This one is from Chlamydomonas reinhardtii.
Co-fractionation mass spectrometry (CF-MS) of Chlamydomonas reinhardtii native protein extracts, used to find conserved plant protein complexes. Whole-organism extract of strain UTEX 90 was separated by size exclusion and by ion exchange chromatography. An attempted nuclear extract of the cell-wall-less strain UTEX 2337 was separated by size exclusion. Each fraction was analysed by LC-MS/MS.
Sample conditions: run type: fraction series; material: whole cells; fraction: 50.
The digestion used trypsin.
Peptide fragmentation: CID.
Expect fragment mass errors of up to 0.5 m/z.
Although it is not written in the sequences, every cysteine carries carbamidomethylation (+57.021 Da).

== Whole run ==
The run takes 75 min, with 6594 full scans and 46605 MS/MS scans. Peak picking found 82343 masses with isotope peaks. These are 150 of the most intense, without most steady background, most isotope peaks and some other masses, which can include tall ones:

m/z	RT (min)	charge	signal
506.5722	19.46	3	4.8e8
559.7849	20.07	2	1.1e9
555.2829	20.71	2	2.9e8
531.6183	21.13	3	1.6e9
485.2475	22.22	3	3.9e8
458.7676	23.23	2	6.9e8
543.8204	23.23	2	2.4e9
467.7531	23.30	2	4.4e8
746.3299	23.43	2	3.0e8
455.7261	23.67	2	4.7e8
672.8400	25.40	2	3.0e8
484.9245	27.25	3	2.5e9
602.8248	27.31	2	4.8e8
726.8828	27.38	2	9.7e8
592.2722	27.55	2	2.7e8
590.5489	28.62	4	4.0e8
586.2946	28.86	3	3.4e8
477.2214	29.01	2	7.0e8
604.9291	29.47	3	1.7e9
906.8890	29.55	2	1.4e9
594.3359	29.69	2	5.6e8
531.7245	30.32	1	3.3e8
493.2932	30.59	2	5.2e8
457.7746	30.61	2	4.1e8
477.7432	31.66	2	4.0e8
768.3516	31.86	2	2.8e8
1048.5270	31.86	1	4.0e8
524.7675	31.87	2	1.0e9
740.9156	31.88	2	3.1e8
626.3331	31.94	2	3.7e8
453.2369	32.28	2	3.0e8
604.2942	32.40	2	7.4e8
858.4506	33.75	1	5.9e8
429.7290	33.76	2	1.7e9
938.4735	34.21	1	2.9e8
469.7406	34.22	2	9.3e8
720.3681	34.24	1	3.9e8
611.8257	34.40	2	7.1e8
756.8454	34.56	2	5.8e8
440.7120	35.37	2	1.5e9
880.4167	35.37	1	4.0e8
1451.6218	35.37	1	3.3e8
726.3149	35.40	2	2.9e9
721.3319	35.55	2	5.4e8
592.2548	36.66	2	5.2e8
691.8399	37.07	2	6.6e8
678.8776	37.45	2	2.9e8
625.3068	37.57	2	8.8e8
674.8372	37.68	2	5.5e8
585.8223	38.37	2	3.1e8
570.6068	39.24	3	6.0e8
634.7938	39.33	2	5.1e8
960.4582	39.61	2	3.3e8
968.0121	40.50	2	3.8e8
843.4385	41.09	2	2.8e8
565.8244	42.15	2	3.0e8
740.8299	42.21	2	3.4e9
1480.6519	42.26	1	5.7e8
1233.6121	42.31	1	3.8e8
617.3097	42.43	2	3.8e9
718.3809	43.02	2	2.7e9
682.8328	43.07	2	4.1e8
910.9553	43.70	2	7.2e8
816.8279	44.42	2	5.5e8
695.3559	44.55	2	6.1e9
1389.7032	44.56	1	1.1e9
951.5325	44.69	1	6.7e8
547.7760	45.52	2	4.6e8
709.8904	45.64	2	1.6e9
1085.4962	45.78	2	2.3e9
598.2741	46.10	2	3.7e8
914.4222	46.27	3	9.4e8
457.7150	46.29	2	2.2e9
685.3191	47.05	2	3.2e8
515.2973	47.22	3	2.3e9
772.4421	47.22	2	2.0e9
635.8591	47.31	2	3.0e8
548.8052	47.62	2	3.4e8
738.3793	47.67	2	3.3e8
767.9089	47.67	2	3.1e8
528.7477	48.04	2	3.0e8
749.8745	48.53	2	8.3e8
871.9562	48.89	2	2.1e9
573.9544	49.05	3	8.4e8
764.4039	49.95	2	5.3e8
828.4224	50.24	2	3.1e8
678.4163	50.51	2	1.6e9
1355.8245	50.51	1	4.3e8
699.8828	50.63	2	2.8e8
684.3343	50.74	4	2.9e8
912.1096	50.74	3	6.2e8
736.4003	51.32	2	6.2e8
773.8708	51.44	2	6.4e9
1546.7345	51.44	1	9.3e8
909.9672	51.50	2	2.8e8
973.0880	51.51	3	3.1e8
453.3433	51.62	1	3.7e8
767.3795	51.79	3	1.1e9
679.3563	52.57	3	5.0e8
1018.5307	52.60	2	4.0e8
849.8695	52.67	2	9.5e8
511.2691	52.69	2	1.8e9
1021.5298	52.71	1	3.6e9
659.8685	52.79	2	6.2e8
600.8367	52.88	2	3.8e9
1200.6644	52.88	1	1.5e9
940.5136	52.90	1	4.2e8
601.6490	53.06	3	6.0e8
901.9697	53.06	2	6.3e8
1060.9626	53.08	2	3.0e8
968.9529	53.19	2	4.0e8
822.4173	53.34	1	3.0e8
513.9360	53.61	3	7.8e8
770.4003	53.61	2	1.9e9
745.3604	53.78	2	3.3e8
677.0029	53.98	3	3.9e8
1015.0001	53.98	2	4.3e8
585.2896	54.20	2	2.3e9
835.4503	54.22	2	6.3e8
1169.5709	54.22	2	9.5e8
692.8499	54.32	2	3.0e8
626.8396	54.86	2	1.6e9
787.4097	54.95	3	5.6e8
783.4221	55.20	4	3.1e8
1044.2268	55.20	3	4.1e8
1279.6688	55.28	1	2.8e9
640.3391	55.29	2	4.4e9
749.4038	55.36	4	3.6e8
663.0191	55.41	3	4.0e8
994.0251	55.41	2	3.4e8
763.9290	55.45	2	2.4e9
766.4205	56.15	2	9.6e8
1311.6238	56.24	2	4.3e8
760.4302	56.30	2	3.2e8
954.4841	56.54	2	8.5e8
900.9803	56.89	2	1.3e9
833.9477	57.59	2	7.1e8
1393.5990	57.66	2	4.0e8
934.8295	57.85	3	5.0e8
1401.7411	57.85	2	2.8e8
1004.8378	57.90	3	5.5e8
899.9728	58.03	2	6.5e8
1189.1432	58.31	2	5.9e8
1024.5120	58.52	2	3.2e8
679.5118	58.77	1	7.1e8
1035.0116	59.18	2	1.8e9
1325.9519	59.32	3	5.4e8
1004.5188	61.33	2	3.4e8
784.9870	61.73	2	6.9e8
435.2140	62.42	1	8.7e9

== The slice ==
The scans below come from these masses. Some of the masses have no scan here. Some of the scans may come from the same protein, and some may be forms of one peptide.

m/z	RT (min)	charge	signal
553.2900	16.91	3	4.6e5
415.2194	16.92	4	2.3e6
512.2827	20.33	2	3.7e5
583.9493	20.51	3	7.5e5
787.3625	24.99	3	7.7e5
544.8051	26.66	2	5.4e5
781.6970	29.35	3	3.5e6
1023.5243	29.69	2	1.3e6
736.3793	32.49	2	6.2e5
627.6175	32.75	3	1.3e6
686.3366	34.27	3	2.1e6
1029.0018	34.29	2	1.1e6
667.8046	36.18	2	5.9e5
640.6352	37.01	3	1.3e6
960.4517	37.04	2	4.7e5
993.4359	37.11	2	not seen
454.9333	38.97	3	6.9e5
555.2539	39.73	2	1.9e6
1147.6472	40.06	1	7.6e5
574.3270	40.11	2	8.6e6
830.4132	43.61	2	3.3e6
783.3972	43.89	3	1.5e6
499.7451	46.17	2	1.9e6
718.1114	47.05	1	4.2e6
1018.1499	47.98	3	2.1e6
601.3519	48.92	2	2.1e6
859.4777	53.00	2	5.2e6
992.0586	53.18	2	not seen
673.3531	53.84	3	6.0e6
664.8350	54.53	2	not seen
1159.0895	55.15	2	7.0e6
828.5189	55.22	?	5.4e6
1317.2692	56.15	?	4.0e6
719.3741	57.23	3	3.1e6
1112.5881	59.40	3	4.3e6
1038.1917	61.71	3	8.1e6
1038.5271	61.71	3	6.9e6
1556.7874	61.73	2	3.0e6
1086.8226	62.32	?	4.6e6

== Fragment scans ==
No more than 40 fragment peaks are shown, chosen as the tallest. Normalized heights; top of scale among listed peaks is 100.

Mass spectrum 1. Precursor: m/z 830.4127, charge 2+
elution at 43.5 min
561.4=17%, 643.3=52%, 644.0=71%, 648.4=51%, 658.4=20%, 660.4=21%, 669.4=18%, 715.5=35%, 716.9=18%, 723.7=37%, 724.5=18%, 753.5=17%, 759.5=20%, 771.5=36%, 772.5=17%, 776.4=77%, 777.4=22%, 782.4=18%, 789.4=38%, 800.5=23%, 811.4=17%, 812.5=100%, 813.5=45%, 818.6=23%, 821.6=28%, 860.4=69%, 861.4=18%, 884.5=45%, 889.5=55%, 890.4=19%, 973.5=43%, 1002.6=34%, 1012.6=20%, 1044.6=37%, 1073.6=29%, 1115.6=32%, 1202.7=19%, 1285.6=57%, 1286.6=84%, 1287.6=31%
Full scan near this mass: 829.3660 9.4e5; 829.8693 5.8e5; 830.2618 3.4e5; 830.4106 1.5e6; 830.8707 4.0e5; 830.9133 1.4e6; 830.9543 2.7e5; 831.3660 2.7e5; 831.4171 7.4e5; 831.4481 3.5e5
Candidate: SELQEALIQSEEQR (prob. 0.99)
Assigned peaks:
ion	m/z
y4	561.4
y5	648.4
b6	658.4
b7-18	753.5
y6-17	759.5
b7	771.5
b7 13C	772.5
y6	776.4
y6 13C	777.4
parent-18^2+	821.6
b8	884.5
y7	889.5
y7 13C	890.4
y8	1002.6
b9	1012.6
y9	1073.6
y10	1202.7

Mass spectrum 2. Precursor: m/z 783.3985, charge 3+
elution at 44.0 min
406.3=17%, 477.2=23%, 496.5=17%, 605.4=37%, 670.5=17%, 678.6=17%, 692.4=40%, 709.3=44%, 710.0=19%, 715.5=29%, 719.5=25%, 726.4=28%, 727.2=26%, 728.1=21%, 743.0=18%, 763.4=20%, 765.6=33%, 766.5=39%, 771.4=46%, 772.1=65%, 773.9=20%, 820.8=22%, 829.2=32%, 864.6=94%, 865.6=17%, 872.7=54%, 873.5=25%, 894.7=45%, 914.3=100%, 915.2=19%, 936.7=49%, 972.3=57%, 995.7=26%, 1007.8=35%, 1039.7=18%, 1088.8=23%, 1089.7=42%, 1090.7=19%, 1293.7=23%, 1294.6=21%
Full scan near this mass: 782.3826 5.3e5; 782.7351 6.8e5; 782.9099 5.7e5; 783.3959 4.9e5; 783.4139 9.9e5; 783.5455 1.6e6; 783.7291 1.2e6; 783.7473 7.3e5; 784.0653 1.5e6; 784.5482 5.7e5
Candidate: GHASLQPGLLPAAAAETASGAAACR (prob. 0.90)
Assigned peaks:
ion	m/z
y3	406.3
y4	477.2
y6	605.4
b15^2+	678.6
y7	692.4
b16^2+	743.0
y8	763.4
b18^2+	829.2
y9	864.6
y9 13C	865.6
b19^2+	872.7
b21^2+	936.7
b22^2+	972.3
b23^2+	1007.8

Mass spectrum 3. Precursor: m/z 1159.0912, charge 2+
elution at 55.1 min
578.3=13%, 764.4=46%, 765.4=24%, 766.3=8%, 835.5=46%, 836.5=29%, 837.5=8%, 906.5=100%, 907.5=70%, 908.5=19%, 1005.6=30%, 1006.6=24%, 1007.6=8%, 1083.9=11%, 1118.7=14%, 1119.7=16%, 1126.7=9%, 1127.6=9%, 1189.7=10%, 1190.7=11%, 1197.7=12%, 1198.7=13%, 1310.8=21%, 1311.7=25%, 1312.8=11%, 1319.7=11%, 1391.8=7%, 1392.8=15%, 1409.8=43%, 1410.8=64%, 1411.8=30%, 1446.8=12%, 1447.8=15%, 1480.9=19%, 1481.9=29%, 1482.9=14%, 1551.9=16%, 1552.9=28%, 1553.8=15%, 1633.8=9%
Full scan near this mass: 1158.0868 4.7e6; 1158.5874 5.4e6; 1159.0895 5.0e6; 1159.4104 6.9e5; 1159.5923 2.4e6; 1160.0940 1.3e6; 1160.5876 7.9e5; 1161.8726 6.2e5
Candidate: AAQVALESVQEALVAAGEGCSVR at M+2 (prob. 0.90)
Assigned peaks:
ion	m/z
y5	578.3
y7	764.4
y7 13C	765.4
y8	835.5
y8 13C	836.5
y9	906.5
y9 13C	907.5
y10	1005.6
y10 13C	1006.6
y11	1118.7
b11	1126.7
y12	1189.7
b12	1197.7
b13	1310.8
b14-18	1391.8
b14-17	1392.8
b14	1409.8
y14	1446.8
b15	1480.9
b16	1551.9

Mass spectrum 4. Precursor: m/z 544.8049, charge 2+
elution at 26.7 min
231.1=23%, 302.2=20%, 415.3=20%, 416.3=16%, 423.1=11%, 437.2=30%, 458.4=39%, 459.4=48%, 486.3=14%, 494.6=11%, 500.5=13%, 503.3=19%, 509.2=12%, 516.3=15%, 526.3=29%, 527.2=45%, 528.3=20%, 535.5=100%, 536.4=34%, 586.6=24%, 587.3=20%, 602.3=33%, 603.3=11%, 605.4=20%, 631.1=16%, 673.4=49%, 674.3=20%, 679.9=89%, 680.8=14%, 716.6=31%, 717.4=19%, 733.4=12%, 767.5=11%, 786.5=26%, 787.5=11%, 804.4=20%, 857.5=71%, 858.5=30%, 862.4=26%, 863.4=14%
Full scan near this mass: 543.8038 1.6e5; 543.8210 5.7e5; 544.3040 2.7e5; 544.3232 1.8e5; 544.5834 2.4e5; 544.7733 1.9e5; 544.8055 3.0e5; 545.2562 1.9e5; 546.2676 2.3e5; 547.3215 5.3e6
Candidate: TEALAVQVEK at M+1 (prob. 0.99)
Assigned peaks:
ion	m/z
b2	231.1
b3	302.2
b4	415.3
b5	486.3
y4	503.3
parent-18^2+	535.5
y5	602.3
y5 13C	603.3
y6	673.4
y6 13C	674.3
y7	786.5
y7 13C	787.5
y8	857.5
y8 13C	858.5

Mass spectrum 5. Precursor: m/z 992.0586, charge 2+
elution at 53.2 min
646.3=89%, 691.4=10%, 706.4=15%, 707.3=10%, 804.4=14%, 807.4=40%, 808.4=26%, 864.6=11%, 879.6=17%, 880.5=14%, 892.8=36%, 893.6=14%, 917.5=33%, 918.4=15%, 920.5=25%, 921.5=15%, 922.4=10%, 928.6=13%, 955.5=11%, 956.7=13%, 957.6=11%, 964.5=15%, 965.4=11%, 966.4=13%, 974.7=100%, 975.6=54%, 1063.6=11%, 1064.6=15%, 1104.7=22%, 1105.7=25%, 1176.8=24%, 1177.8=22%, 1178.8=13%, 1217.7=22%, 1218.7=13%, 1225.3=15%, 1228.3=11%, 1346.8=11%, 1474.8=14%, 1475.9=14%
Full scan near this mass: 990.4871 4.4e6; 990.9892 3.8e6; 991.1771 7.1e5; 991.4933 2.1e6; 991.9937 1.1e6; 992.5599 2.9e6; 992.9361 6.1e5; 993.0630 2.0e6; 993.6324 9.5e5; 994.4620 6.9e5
Candidate: AKPLVEQLIAITSGTDAGAK (prob. 0.90)
Assigned peaks:
ion	m/z
y8	706.4
y9	807.4
y9 13C	808.4
b8	879.6
y18^2+	892.8
y10	920.5
y10 13C	921.5
y19^2+	956.7
b9-18	974.7
b9-18 13C	975.6
b10	1063.6
y12	1104.7
b11	1176.8
b11 13C	1177.8
y13	1217.7
y13 13C	1218.7
b13-18	1346.8
y15	1474.8
y15 13C	1475.9

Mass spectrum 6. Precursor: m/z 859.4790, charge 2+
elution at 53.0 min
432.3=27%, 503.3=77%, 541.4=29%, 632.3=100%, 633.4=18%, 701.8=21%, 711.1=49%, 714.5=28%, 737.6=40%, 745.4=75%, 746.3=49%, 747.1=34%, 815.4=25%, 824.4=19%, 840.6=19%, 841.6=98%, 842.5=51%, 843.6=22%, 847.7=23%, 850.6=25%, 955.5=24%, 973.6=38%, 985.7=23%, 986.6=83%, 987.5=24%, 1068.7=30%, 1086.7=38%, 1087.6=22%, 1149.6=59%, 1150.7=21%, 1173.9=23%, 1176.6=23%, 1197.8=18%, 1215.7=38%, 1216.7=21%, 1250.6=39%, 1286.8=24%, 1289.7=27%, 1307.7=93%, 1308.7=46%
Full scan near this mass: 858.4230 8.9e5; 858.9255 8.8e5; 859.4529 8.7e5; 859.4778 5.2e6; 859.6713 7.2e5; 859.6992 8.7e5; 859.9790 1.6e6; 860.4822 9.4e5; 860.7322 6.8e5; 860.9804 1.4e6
Candidate: LLALGTYQLLEAEQR (prob. 0.99)
Assigned peaks:
ion	m/z
y3	432.3
y4	503.3
a6	541.4
y5	632.3
y5 13C	633.4
y12^2+	711.1
b7-18	714.5
y6	745.4
y7-18	840.6
parent-18^2+	850.6
b9-18	955.5
b9	973.6
y8	986.6
y8 13C	987.5
b10-18	1068.7
b10	1086.7
b10 13C	1087.6
y9	1149.6
y9 13C	1150.7
b11-18	1197.8
b11	1215.7
b11 13C	1216.7
y10	1250.6
b12	1286.8
y11-18	1289.7
y11	1307.7
y11 13C	1308.7

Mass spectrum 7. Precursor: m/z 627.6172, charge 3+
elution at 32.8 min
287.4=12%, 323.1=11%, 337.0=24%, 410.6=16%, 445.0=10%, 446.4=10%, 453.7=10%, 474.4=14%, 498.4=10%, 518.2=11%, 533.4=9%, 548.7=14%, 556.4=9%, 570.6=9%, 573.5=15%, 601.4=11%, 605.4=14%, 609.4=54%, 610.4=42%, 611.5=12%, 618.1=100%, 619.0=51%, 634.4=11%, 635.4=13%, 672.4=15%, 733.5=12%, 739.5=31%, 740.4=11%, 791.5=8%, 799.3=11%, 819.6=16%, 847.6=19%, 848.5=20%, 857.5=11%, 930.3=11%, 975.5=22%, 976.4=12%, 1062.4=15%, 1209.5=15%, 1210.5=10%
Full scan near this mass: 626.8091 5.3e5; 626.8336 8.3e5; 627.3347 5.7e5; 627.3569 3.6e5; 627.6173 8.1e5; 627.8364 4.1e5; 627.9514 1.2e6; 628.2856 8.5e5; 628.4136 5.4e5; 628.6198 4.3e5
Candidate: HQAHVVFSGADDCYFK (prob. 0.90)
Assigned peaks:
ion	m/z
b5^2+	287.4
b6^2+ or b3	337.0
b7^2+	410.6
b8-18^2+	445.0
b8^2+	453.7
b4	474.4
b10^2+	518.2
b5-17	556.4
b5	573.5
y10^2+	605.4
b6	672.4
a7	791.5
b7	819.6
y6	847.6
y8	975.5
y8 13C	976.4
y9	1062.4
y10	1209.5
y10 13C	1210.5

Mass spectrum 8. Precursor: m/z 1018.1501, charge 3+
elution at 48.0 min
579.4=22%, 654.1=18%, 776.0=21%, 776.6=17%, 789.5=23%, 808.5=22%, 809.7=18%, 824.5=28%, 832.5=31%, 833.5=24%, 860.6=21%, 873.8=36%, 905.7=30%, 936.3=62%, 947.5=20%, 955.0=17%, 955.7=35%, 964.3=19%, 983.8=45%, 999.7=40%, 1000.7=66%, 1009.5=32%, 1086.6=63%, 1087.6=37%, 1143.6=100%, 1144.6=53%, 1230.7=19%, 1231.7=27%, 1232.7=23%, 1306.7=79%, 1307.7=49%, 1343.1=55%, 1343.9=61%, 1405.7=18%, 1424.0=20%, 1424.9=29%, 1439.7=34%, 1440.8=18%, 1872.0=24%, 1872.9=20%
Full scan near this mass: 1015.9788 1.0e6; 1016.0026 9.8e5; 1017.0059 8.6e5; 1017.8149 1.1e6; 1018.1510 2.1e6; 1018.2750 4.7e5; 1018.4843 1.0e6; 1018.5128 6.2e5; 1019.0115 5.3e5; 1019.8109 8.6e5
Candidate: VPGAAAKPEDEFDVGYVYGPEASNADVAGR at M+1 (prob. 0.90)
Assigned peaks:
ion	m/z
y13^2+	654.1
y15-18^2+	776.0
y8	789.5
y9	860.6
b17^2+	873.8
b18^2+	955.0
b19^2+	983.8
y11	1086.6
y11 13C	1087.6
y12	1143.6
y12 13C	1144.6
y13	1306.7
y13 13C	1307.7
y14	1405.7

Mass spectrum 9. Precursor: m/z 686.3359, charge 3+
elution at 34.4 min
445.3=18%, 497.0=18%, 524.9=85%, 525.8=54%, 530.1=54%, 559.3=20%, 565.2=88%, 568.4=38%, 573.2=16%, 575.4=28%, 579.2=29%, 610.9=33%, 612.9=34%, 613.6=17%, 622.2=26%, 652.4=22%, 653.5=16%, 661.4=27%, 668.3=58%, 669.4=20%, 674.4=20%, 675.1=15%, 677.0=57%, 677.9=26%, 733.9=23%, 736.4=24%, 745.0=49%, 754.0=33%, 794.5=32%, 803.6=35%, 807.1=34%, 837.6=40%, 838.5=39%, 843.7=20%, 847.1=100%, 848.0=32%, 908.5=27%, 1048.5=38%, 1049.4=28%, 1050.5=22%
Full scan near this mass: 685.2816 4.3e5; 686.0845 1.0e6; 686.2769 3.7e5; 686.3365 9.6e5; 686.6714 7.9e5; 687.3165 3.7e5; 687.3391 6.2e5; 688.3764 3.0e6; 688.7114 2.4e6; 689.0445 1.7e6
Candidate: SDPGHTDLQVVATYQSPNK (prob. 0.90)
Assigned peaks:
ion	m/z
y4	445.3
y5	573.2
b11^2+	575.4
b12^2+	610.9
b13-18^2+	652.4
b13^2+	661.4
y12^2+	674.4
b14-18^2+	733.9
y6	736.4
b15^2+	807.1
y7	837.6
y8	908.5

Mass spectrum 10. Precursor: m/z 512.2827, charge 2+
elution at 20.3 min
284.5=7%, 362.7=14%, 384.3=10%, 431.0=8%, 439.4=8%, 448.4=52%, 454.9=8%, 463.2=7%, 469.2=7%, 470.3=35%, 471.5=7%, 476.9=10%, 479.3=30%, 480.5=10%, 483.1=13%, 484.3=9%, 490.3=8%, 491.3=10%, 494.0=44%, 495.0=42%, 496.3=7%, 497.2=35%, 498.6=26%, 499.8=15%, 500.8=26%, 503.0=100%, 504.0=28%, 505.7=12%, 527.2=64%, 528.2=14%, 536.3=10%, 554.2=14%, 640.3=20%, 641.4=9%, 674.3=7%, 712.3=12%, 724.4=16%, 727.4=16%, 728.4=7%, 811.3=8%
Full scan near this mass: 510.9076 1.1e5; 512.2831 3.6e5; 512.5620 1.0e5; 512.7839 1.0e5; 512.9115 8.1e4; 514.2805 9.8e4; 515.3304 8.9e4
Candidate: AGPASIGPTPR (prob. 0.99)
Assigned peaks:
ion	m/z
b5	384.3
y9-18^2+	439.4
y9^2+	448.4
a6	469.2
y4	470.3
y4 13C	471.5
y10^2+	476.9
b6-18	479.3
b6-18 13C	480.5
b6	497.2
parent-18^2+	503.0
y5	527.2
y5 13C	528.2
b7-18	536.3
b7	554.2
y6	640.3
y6 13C	641.4
a9	724.4
y7	727.4
y7 13C	728.4

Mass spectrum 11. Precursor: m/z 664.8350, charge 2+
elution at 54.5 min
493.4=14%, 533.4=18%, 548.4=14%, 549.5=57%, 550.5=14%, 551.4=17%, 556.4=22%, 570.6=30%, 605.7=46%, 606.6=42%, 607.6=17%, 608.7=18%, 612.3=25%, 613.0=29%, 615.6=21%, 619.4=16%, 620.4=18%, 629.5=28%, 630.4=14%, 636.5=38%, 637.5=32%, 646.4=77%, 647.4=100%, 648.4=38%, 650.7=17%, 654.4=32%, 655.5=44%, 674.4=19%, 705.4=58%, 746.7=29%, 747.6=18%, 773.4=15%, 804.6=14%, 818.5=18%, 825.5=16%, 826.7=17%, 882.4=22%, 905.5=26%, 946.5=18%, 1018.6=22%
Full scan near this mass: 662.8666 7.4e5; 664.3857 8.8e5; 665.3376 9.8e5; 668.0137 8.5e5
Candidate: YFLSIGDWTAR (prob. 0.95)
Assigned peaks:
ion	m/z
y4	533.4
y5	648.4
y6	705.4
y7	818.5
y8	905.5
y9	1018.6

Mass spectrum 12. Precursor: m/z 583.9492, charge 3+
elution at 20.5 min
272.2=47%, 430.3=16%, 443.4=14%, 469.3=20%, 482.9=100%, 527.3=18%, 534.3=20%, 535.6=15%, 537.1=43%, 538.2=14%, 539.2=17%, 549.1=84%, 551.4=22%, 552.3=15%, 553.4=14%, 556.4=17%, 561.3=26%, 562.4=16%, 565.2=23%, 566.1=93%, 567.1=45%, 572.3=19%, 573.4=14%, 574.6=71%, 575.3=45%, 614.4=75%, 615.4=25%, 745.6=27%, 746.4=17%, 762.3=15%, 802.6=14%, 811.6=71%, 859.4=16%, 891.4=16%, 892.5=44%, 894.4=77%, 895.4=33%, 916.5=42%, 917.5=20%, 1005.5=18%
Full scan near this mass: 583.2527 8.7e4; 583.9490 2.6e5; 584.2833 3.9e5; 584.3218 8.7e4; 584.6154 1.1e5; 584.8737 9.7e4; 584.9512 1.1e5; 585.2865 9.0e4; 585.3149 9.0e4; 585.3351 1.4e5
Candidate: KMNECVENMPLKEK (prob. 0.90)
Assigned peaks:
ion	m/z
y7^2+	430.3
y5	614.4
y5 13C	615.4
y6	745.6
b6	762.3
b13^2+ or y13-18^2+	802.6
y13^2+	811.6
y7	859.4
b7	891.4
b8	1005.5

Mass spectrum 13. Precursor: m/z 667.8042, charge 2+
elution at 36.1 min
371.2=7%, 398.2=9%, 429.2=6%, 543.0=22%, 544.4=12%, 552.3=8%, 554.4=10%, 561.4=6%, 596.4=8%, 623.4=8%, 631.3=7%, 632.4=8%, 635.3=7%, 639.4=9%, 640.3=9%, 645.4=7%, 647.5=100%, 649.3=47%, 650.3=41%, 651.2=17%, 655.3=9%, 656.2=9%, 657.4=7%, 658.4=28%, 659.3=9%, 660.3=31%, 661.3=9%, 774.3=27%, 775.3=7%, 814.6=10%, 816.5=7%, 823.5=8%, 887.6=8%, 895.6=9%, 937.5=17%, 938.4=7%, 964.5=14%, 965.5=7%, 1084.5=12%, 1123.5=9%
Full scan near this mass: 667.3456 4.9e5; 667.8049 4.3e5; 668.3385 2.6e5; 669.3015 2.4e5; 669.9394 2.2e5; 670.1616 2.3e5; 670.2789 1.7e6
Candidate: SYFYNPTTGER (prob. 0.90)
Assigned peaks:
ion	m/z
b3	398.2
y9^2+	543.0
b4	561.4
y6	660.3
y6 13C	661.3
y7	774.3
y7 13C	775.3
y8	937.5
y8 13C	938.4
y9	1084.5

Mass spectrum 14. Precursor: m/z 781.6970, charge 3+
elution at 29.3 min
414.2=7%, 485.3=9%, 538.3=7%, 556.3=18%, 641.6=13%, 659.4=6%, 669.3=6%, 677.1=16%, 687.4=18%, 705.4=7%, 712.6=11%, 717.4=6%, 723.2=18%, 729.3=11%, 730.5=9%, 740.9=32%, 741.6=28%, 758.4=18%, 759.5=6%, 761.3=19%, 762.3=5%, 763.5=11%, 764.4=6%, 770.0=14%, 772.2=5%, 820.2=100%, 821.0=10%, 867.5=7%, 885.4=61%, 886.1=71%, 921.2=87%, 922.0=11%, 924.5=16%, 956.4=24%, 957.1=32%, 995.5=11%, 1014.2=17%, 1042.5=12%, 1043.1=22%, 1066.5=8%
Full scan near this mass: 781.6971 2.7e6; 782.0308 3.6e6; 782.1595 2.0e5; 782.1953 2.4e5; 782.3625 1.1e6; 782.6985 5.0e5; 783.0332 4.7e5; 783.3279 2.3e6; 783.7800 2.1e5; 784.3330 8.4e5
Candidate: TGTGDAAMASGAASGAAAGHAEAAGGVR (prob. 0.99)
Assigned peaks:
ion	m/z
b5-18	414.2
b6-18	485.3
b7-18	556.3
y15^2+	641.6
y7	659.4
y16^2+	677.1
b8-18	687.4
b8	705.4
y17^2+	712.6
y26^3+	729.3
y18^2+	740.9
b9-18	758.4
b9-18 13C	759.5
y20^2+	820.2
y9	867.5
y21^2+	885.4
y22^2+	921.2
y10	924.5
y23^2+	956.4
y11	995.5
y24^2+	1014.2
y25^2+	1042.5
y12	1066.5

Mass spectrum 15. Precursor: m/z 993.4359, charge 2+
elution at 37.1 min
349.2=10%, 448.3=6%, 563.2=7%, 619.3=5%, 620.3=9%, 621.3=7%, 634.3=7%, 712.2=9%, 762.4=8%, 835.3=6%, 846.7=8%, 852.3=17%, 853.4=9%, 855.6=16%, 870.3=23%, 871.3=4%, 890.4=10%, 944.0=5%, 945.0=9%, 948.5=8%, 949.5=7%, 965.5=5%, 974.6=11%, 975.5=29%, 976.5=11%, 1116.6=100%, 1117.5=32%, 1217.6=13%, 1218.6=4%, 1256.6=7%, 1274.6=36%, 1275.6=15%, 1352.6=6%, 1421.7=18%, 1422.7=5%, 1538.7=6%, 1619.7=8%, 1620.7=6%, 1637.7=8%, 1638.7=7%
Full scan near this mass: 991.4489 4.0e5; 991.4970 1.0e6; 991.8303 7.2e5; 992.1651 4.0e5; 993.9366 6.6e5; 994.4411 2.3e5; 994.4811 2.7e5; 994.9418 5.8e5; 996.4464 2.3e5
Candidate: FECQFGTPEQQADVSSR (prob. 0.99)
Assigned peaks:
ion	m/z
y3	349.2
y4	448.3
y5	563.2
y6	634.3
b5	712.2
y7	762.4
b7-18	852.3
y15^2+	855.6
b7	870.3
b7 13C	871.3
y8	890.4
y10	1116.6
y10 13C	1117.5
y11	1217.6
y11 13C	1218.6
y12-18	1256.6
y12	1274.6
y12 13C	1275.6
b11	1352.6
y13	1421.7
y13 13C	1422.7
b13	1538.7
b14-18	1619.7
b14	1637.7
b14 13C	1638.7

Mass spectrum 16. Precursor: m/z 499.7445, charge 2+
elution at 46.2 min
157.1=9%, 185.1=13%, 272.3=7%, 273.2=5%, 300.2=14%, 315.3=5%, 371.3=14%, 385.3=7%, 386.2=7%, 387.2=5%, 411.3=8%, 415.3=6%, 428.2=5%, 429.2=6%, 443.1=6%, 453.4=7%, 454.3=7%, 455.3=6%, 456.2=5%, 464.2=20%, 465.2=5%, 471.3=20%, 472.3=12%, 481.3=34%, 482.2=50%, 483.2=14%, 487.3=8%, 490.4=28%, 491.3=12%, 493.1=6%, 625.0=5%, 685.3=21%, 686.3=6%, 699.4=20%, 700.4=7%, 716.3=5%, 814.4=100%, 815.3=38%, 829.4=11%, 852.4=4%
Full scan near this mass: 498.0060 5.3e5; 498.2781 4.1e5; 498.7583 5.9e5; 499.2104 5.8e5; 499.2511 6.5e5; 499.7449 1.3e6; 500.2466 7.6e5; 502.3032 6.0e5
Candidate: ALEDEFFK (prob. 0.99)
Assigned peaks:
ion	m/z
a2	157.1
b2	185.1
b4-18	411.3
b4	429.2
y7^2+	464.2
y5	685.3
y5 13C	686.3
y6	814.4
y6 13C	815.3
b7	852.4

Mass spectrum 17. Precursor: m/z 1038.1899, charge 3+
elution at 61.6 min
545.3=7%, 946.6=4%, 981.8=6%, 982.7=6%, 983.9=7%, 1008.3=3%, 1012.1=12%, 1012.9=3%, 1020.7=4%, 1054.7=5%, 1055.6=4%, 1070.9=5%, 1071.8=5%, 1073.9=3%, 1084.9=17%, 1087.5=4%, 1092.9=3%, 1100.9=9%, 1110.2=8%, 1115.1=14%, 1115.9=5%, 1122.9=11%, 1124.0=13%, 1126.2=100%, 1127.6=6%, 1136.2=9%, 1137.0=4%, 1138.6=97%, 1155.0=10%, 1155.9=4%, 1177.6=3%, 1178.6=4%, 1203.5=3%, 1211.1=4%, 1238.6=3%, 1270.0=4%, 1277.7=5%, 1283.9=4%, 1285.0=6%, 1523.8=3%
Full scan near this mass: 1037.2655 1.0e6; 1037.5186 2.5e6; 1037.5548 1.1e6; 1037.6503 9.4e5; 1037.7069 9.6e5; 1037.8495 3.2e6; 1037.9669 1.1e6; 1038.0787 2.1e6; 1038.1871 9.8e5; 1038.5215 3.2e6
Candidate: SSVELAAQQGLASLSFPGISTGVFGYPWDK (prob. 0.60)
Assigned peaks:
ion	m/z
y4	545.3
b11	1084.9
b12-17	1138.6
b25^2+	1203.5
b26^2+	1285.0
y14	1523.8

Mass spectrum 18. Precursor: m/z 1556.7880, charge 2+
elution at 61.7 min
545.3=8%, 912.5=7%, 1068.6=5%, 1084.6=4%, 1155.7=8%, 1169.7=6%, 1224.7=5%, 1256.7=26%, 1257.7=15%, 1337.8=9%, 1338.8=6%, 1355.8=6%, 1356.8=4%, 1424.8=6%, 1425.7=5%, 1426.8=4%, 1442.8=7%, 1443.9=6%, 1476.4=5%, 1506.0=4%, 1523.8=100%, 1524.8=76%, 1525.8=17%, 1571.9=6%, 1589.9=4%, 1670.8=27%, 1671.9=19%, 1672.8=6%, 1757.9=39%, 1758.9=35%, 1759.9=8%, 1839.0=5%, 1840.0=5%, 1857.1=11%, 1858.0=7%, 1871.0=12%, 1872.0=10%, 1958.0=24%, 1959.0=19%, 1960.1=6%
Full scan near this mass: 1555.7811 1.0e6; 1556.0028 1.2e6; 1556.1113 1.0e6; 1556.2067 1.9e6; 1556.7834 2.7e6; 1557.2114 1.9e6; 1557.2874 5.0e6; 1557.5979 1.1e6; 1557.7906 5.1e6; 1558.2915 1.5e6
Candidate: SSVELAAQQGLASLSFPGISTGVFGYPWDK (prob. 0.90)
Assigned peaks:
ion	m/z
y4	545.3
y7	912.5
y9	1068.6
b11	1084.6
b12	1155.7
y10	1169.7
b13-18	1224.7
y11	1256.7
y11 13C	1257.7
b14-18	1337.8
b14	1355.8
b14 13C	1356.8
b15-18	1424.8
y13	1426.8
b15	1442.8
b15 13C	1443.9
y14	1523.8
y14 13C	1524.8
b16-18	1571.9
b16	1589.9
y15	1670.8
y15 13C	1671.9
y16	1757.9
y16 13C	1758.9
b19-18	1839.0
b19	1857.1
b19 13C	1858.0
y17	1871.0
y17 13C	1872.0
y18	1958.0
y18 13C	1959.0

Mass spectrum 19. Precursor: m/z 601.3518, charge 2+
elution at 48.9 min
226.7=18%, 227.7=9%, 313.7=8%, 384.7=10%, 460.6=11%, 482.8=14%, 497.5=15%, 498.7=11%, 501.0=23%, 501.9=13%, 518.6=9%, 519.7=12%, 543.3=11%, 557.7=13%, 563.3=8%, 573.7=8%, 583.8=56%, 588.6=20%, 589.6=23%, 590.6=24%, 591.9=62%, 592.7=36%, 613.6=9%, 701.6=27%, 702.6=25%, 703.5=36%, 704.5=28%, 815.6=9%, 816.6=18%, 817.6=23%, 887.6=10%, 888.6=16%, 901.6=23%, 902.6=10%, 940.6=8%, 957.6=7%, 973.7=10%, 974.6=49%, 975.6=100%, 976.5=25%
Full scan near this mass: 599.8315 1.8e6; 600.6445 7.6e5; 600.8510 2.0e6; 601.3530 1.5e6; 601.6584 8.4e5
Candidate: unassigned

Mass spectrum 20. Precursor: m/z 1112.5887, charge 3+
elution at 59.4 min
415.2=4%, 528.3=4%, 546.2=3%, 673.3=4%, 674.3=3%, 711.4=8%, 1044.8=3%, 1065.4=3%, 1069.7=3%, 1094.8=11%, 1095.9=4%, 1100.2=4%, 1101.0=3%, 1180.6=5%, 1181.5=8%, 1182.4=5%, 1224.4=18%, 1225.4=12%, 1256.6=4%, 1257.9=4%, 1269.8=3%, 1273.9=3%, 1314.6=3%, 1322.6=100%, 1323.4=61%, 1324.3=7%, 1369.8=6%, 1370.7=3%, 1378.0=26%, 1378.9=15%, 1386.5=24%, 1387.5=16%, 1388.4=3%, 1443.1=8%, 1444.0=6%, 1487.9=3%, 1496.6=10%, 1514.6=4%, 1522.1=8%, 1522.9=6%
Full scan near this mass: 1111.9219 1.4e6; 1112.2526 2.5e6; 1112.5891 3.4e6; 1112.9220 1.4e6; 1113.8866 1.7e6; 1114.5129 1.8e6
Candidate: QYGTIQPVSGDTFILNITEGEIMAGLGGPVKK at M+2 (prob. 0.85)
Assigned peaks:
ion	m/z
y5	528.3
b5-17	546.2
b6-18	673.3
y21^2+	1094.8
y12-18	1181.5
y12-18 13C	1182.4
y24^2+	1224.4
y13	1256.6
y25^2+	1273.9
y26^2+	1322.6
y27^2+	1386.5
y28^2+	1443.1
y30^2+	1522.1

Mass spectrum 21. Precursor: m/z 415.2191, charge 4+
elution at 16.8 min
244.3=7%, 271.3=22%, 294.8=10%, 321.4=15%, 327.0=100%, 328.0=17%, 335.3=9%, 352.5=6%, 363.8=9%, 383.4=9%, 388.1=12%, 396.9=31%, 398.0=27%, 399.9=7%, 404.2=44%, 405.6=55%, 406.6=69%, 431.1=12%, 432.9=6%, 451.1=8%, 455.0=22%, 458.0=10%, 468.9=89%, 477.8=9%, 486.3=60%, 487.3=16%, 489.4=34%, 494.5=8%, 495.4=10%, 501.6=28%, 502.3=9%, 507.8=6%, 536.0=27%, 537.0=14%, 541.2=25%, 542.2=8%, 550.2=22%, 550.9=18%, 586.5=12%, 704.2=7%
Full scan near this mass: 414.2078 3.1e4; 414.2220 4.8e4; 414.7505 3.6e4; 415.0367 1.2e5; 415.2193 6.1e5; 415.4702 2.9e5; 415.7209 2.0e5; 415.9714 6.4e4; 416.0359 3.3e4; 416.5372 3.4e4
Candidate: HVIHTVGPIYHNDR (prob. 0.99)
Assigned peaks:
ion	m/z
b4^2+	244.3
y4^2+	271.3
b5^2+	294.8
y5^2+	352.5
b7-18^2+	363.8
y3	404.2
y7^2+	458.0
b9-18^2+ or y12-18^3+	468.9
y8^2+	486.3
y13^3+	507.8
y9^2+	536.0
y4	541.2
y4 13C	542.2
y10^2+	586.5
y5	704.2

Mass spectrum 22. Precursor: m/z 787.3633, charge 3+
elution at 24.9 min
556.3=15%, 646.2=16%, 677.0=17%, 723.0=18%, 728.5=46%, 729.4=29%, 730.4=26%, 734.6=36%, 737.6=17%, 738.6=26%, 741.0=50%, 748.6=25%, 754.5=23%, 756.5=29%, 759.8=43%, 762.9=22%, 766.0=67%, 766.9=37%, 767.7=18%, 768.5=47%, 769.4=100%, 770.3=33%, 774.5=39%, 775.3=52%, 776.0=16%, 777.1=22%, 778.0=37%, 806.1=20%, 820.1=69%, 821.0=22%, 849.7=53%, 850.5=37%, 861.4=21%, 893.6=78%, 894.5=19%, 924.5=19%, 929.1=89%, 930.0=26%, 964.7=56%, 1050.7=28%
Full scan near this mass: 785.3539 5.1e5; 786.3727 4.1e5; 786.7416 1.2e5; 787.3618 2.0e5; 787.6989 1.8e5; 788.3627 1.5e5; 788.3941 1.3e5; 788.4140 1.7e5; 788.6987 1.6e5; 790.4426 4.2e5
Candidate: TGTGDAAM[+15.9949]ASGAASGAAAGHAEAAGGVR at M+1 (prob. 0.90)
Assigned peaks:
ion	m/z
b7-18	556.3
y16^2+	677.0
y26^3+	734.6
y18^2+	741.0
y20^2+	820.1
y21^2+	893.6
y10	924.5
y22^2+	929.1
y23^2+	964.7
y25^2+	1050.7

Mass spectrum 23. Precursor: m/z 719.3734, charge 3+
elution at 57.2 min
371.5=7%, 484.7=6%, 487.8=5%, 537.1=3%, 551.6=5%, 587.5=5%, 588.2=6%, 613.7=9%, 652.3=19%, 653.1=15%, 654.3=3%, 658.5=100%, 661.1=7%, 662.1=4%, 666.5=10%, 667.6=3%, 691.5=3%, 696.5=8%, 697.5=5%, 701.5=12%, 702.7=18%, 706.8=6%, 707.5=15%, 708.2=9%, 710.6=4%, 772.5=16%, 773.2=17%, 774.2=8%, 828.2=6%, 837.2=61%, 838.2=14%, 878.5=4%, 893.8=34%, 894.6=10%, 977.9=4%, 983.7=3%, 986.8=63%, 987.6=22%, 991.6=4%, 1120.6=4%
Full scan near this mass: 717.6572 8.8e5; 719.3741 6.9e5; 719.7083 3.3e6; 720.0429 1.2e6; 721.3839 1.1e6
Candidate: AIWLELQETVHAVDAMTTK (prob. 0.99)
Assigned peaks:
ion	m/z
b3	371.5
b4	484.7
y10^2+	537.1
y5	551.6
y11^2+	587.5
b5	613.7
y12^2+ or b11-18^2+	652.3
b11^2+	661.1
y6	666.5
y6 13C	667.6
b12^2+	696.5
y14^2+	772.5
y15-18^2+	828.2
y15^2+	837.2
y16^2+	893.8
y17-18^2+	977.9
b8	983.7
y17^2+	986.8

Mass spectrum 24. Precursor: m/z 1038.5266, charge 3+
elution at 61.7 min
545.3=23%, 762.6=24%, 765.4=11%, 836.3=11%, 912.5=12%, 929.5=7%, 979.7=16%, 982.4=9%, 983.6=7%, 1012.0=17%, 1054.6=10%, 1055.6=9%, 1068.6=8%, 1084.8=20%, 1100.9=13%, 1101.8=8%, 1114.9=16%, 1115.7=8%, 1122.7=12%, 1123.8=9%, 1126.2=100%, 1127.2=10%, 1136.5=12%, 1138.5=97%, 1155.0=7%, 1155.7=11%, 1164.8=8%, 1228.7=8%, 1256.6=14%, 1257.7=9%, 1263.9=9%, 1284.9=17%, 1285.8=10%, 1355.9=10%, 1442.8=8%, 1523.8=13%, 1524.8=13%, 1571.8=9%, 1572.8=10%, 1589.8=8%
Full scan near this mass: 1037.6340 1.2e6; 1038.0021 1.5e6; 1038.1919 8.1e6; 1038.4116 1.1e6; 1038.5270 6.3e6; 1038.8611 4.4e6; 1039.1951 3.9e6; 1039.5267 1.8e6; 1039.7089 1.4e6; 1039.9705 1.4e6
Candidate: SSVELAAQQGLASLSFPGISTGVFGYPWDK at M+1 (prob. 0.90)
Assigned peaks:
ion	m/z
y4	545.3
y14^2+	762.6
y6	765.4
y15^2+	836.3
y7	912.5
b19^2+	929.5
y18^2+	979.7
y9	1068.6
b12-17	1138.5
b12	1155.7
y11	1256.6
y11 13C	1257.7
y24^2+	1263.9
b26^2+	1284.9
y26^2+ or b14	1355.9
b15	1442.8
y14	1523.8
y14 13C	1524.8
b16	1589.8

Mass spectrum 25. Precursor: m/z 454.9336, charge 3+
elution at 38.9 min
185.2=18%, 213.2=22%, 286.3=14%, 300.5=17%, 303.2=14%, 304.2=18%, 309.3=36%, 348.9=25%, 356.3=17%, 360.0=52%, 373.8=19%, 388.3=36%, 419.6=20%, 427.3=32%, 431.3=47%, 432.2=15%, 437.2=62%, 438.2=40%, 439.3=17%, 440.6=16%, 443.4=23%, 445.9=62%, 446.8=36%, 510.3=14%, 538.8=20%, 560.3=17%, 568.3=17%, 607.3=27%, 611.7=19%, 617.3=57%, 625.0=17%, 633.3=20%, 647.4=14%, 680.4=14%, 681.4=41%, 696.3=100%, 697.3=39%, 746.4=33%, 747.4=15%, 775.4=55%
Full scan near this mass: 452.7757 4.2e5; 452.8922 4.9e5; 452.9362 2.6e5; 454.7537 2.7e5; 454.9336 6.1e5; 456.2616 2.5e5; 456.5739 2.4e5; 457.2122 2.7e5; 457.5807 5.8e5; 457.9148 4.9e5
Candidate: VLHLLGLGEQQR (prob. 0.99)
Assigned peaks:
ion	m/z
a2	185.2
b2	213.2
y2	303.2
y5^2+	309.3
b7^2+	373.8
y3	431.3
y3 13C	432.2
y4	560.3
y5	617.3
b6	633.3
b7	746.4
b7 13C	747.4

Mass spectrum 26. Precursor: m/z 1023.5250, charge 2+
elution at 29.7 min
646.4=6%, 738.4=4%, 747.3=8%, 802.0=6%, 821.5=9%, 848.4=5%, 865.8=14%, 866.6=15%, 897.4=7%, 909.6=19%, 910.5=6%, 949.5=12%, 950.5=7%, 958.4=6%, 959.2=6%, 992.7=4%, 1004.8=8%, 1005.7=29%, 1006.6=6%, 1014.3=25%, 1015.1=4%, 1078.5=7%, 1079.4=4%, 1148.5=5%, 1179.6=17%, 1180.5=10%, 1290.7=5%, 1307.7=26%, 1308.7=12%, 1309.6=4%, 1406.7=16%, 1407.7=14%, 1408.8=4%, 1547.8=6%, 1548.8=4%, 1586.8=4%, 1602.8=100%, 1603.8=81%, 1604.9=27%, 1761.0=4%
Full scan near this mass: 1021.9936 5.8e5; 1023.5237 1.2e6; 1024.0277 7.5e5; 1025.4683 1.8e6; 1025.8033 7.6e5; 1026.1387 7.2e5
Candidate: NLSKPVVQTETTTGGGNWR at M+1 (prob. 0.99)
Assigned peaks:
ion	m/z
y6	646.4
b7	738.4
y7	747.3
y15^2+	802.0
y8	848.4
y16^2+	865.8
b8	866.6
y17^2+	909.6
y9 or b9-18	949.5
parent-18^2+	1014.3
y10	1078.5
y10 13C	1079.4
y11	1179.6
y11 13C	1180.5
y12-17	1290.7
y12	1307.7
y12 13C	1308.7
y13	1406.7
y13 13C	1407.7
y15	1602.8
y15 13C	1603.8

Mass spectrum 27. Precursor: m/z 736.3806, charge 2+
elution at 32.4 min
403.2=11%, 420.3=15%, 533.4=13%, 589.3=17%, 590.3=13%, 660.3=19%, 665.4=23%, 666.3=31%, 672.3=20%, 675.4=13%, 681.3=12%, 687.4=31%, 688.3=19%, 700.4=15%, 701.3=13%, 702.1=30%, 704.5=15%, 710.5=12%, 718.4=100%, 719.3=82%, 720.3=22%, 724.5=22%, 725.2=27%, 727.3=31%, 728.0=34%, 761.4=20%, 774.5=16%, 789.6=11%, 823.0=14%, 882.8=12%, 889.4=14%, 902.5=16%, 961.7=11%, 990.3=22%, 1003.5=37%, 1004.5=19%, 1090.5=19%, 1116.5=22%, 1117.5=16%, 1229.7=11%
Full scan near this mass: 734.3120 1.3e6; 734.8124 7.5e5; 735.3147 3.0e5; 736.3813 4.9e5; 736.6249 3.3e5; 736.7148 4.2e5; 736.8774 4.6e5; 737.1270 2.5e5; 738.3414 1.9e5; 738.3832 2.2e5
Candidate: NGALLNQTAADEVR (prob. 0.99)
Assigned peaks:
ion	m/z
y3	403.2
y5	589.3
y6	660.3
parent-18^2+	727.3
y7	761.4
y8	889.4
y9	1003.5
y9 13C	1004.5
y10	1116.5
y10 13C	1117.5
y11	1229.7

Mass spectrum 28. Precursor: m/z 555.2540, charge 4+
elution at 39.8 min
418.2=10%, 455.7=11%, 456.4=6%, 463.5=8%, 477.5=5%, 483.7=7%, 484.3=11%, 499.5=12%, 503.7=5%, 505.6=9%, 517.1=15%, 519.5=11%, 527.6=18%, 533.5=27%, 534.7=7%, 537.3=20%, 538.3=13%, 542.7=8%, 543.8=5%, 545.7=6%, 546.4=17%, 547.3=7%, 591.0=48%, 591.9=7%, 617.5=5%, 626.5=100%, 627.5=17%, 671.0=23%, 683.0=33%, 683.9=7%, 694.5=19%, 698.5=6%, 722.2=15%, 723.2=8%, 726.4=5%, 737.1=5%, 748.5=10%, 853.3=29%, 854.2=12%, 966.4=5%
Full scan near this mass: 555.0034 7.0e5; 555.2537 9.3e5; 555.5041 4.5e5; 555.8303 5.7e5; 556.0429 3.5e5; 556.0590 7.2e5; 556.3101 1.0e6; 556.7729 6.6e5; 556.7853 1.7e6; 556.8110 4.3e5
Candidate: FGDEGSEMLADIRPNEDHGK at M+1 (prob. 0.90)
Assigned peaks:
ion	m/z
y12^3+	455.7
y13^3+	499.5
b10^2+	519.5
y9^2+	533.5
y10^2+	591.0
y11^2+	626.5
y12^2+	683.0
b7	722.2
b7 13C	723.2
y13^2+	748.5
b8	853.3
b8 13C	854.2
b9	966.4

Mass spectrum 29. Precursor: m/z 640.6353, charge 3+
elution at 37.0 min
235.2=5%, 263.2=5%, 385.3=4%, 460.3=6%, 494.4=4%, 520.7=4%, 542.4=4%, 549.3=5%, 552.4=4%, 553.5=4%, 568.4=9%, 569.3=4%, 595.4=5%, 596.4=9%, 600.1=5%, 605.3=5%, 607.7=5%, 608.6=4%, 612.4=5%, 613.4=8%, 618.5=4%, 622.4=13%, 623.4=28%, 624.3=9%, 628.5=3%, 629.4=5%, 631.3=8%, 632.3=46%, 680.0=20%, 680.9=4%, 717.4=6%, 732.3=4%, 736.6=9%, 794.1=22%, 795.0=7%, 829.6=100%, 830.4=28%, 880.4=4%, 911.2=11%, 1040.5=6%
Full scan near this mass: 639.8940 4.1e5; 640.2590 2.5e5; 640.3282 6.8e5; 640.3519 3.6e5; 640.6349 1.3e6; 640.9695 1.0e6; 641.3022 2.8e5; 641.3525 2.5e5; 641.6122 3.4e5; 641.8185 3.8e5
Candidate: VYADICASSLAAHEAADR (prob. 0.90)
Assigned peaks:
ion	m/z
a2	235.2
b2	263.2
y7^2+	385.3
y10^2+	520.7
y12^2+	600.1
y13^2+	680.0
y14^2+	736.6
y15^2+	794.1
y16^2+	829.6
b8	880.4
y17^2+	911.2
y10	1040.5

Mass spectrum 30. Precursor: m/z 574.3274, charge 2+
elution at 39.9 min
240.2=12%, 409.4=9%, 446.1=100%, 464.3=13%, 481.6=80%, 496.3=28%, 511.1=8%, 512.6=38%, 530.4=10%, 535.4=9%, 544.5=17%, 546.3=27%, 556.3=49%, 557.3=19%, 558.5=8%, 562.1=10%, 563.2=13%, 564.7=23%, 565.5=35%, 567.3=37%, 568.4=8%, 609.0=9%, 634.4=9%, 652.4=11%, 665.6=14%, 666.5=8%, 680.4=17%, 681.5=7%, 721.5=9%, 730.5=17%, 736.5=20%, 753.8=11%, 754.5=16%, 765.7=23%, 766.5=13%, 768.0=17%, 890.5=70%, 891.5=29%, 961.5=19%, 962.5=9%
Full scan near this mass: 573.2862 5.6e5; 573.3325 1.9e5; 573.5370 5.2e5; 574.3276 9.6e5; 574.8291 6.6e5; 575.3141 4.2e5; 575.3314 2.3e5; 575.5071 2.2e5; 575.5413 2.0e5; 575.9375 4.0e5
Candidate: VSAPLLASAYR (prob. 0.99)
Assigned peaks:
ion	m/z
b3-18	240.2
y3	409.4
y8^2+	446.1
y9^2+	481.6
y4	496.3
parent-18^2+	565.5
y5	567.3
y5 13C	568.4
b7-18	634.4
b7	652.4
y6	680.4
y6 13C	681.5
b8-18	721.5
y8	890.5
y8 13C	891.5
y9	961.5
y9 13C	962.5

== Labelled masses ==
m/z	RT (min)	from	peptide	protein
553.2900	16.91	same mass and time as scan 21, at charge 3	HVIHTVGPIYHNDR	Macro domain-containing protein (A0A2K3DK97)
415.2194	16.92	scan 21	HVIHTVGPIYHNDR	Macro domain-containing protein (A0A2K3DK97)
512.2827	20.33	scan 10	AGPASIGPTPR	Polyglutamine-binding protein 1 (A0A2K3D4K7)
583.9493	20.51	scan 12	KMNECVENMPLKEK	ODA6
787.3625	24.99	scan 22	TGTGDAAM[+15.9949]ASGAASGAAAGHAEAAGGVR at M+1	methylated diphthine methylhydrolase (A0A2K3DA27)
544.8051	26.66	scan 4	TEALAVQVEK at M+1	BZIP domain-containing protein (A0A2K3DFS6)
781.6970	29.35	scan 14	TGTGDAAMASGAASGAAAGHAEAAGGVR	methylated diphthine methylhydrolase (A0A2K3DA27)
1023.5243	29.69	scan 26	NLSKPVVQTETTTGGGNWR at M+1	methylated diphthine methylhydrolase (A0A2K3DA27)
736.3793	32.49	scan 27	NGALLNQTAADEVR	Kinesin motor domain-containing protein (A0A2K3CTI1)
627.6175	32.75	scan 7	HQAHVVFSGADDCYFK	methylated diphthine methylhydrolase (A0A2K3DA27)
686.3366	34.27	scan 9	SDPGHTDLQVVATYQSPNK	methylated diphthine methylhydrolase (A0A2K3DA27)
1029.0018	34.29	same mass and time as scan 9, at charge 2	SDPGHTDLQVVATYQSPNK	methylated diphthine methylhydrolase (A0A2K3DA27)
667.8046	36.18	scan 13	SYFYNPTTGER	Polyglutamine-binding protein 1 (A0A2K3D4K7)
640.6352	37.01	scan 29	VYADICASSLAAHEAADR	BZIP domain-containing protein (A0A2K3DFS6)
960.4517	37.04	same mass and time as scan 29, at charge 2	VYADICASSLAAHEAADR	BZIP domain-containing protein (A0A2K3DFS6)
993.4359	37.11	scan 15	FECQFGTPEQQADVSSR	PRP1 splicing factor N-terminal domain-containing protein (A0A2K3CYX5)
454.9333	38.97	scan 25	VLHLLGLGEQQR	BZIP domain-containing protein (A0A2K3DFS6)
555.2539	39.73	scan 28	FGDEGSEMLADIRPNEDHGK at M+1	ODA6
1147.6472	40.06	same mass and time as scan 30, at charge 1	VSAPLLASAYR	Macro domain-containing protein (A0A2K3DK97)
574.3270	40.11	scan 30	VSAPLLASAYR	Macro domain-containing protein (A0A2K3DK97)
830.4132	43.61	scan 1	SELQEALIQSEEQR	Kinesin motor domain-containing protein (A0A2K3CTI1)
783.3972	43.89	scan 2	GHASLQPGLLPAAAAETASGAAACR	methylated diphthine methylhydrolase (A0A2K3DA27)
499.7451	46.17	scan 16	ALEDEFFK	ODA6
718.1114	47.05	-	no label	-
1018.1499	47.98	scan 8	VPGAAAKPEDEFDVGYVYGPEASNADVAGR at M+1	Kinesin motor domain-containing protein (A0A2K3CTI1)
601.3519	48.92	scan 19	no label	-
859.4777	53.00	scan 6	LLALGTYQLLEAEQR	methylated diphthine methylhydrolase (A0A2K3DA27)
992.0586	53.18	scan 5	AKPLVEQLIAITSGTDAGAK	Plastid lipid-associated protein/fibrillin conserved domain-containing protein (A0A2K3DJF7)
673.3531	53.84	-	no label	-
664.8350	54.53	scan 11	YFLSIGDWTAR	ODA6
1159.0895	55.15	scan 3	AAQVALESVQEALVAAGEGCSVR at M+2	Macro domain-containing protein (A0A2K3DK97)
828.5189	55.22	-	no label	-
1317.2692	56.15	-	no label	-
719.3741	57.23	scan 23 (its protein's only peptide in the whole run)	AIWLELQETVHAVDAMTTK	bolA (rests on one peptide)
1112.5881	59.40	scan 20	QYGTIQPVSGDTFILNITEGEIMAGLGGPVKK at M+2	Plastid lipid-associated protein/fibrillin conserved domain-containing protein (A0A2K3DJF7)
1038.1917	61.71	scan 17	SSVELAAQQGLASLSFPGISTGVFGYPWDK (uncertain)	Macro domain-containing protein (A0A2K3DK97), if the peptide is right
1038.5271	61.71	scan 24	SSVELAAQQGLASLSFPGISTGVFGYPWDK at M+1	Macro domain-containing protein (A0A2K3DK97)
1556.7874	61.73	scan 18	SSVELAAQQGLASLSFPGISTGVFGYPWDK	Macro domain-containing protein (A0A2K3DK97)
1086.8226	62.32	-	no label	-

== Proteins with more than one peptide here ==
- Scans 1, 8 and 27: 3 peptides of Kinesin motor domain-containing protein (CHLRE_16g660900v5, A0A2K3CTI1). These scans cover residues 51-80, 527-540 and 744-757 of its 1122 residues.
- Scans 2, 6, 7, 9, 14, 22 and 26: 6 peptides of methylated diphthine methylhydrolase (CHLRE_10g434300v5, A0A2K3DA27). These scans cover residues 38-52, 66-90, 147-174, 286-301, 353-371 and 396-414 of its 504 residues.
- Scans 3, 18, 21, 24 and 30: 4 peptides of Macro domain-containing protein (CHLRE_07g336850v5, A0A2K3DK97). These scans cover residues 88-165 of its 266 residues. Scan 17 may belong here too.
- Scans 4, 25 and 29: 3 peptides of BZIP domain-containing protein (CHLRE_09g413050v5, A0A2K3DFS6). These scans cover residues 503-512, 771-782 and 820-837 of its 1053 residues.
- Scans 5 and 20: 2 peptides of Plastid lipid-associated protein/fibrillin conserved domain-containing protein (CHLRE_07g325736v5, A0A2K3DJF7). These scans cover residues 68-87 and 178-209 of its 530 residues.
- Scans 10 and 13: 2 peptides of Polyglutamine-binding protein 1 (CHLRE_12g527600v5, A0A2K3D4K7). These scans cover residues 337-347 and 436-446 of its 549 residues.
- Scans 11, 12, 16 and 28: 4 peptides of Dynein, 70 kDa intermediate chain, flagellar outer arm (ODA6, P27766). These scans cover residues 20-39, 296-309, 377-387 and 541-548 of its 567 residues.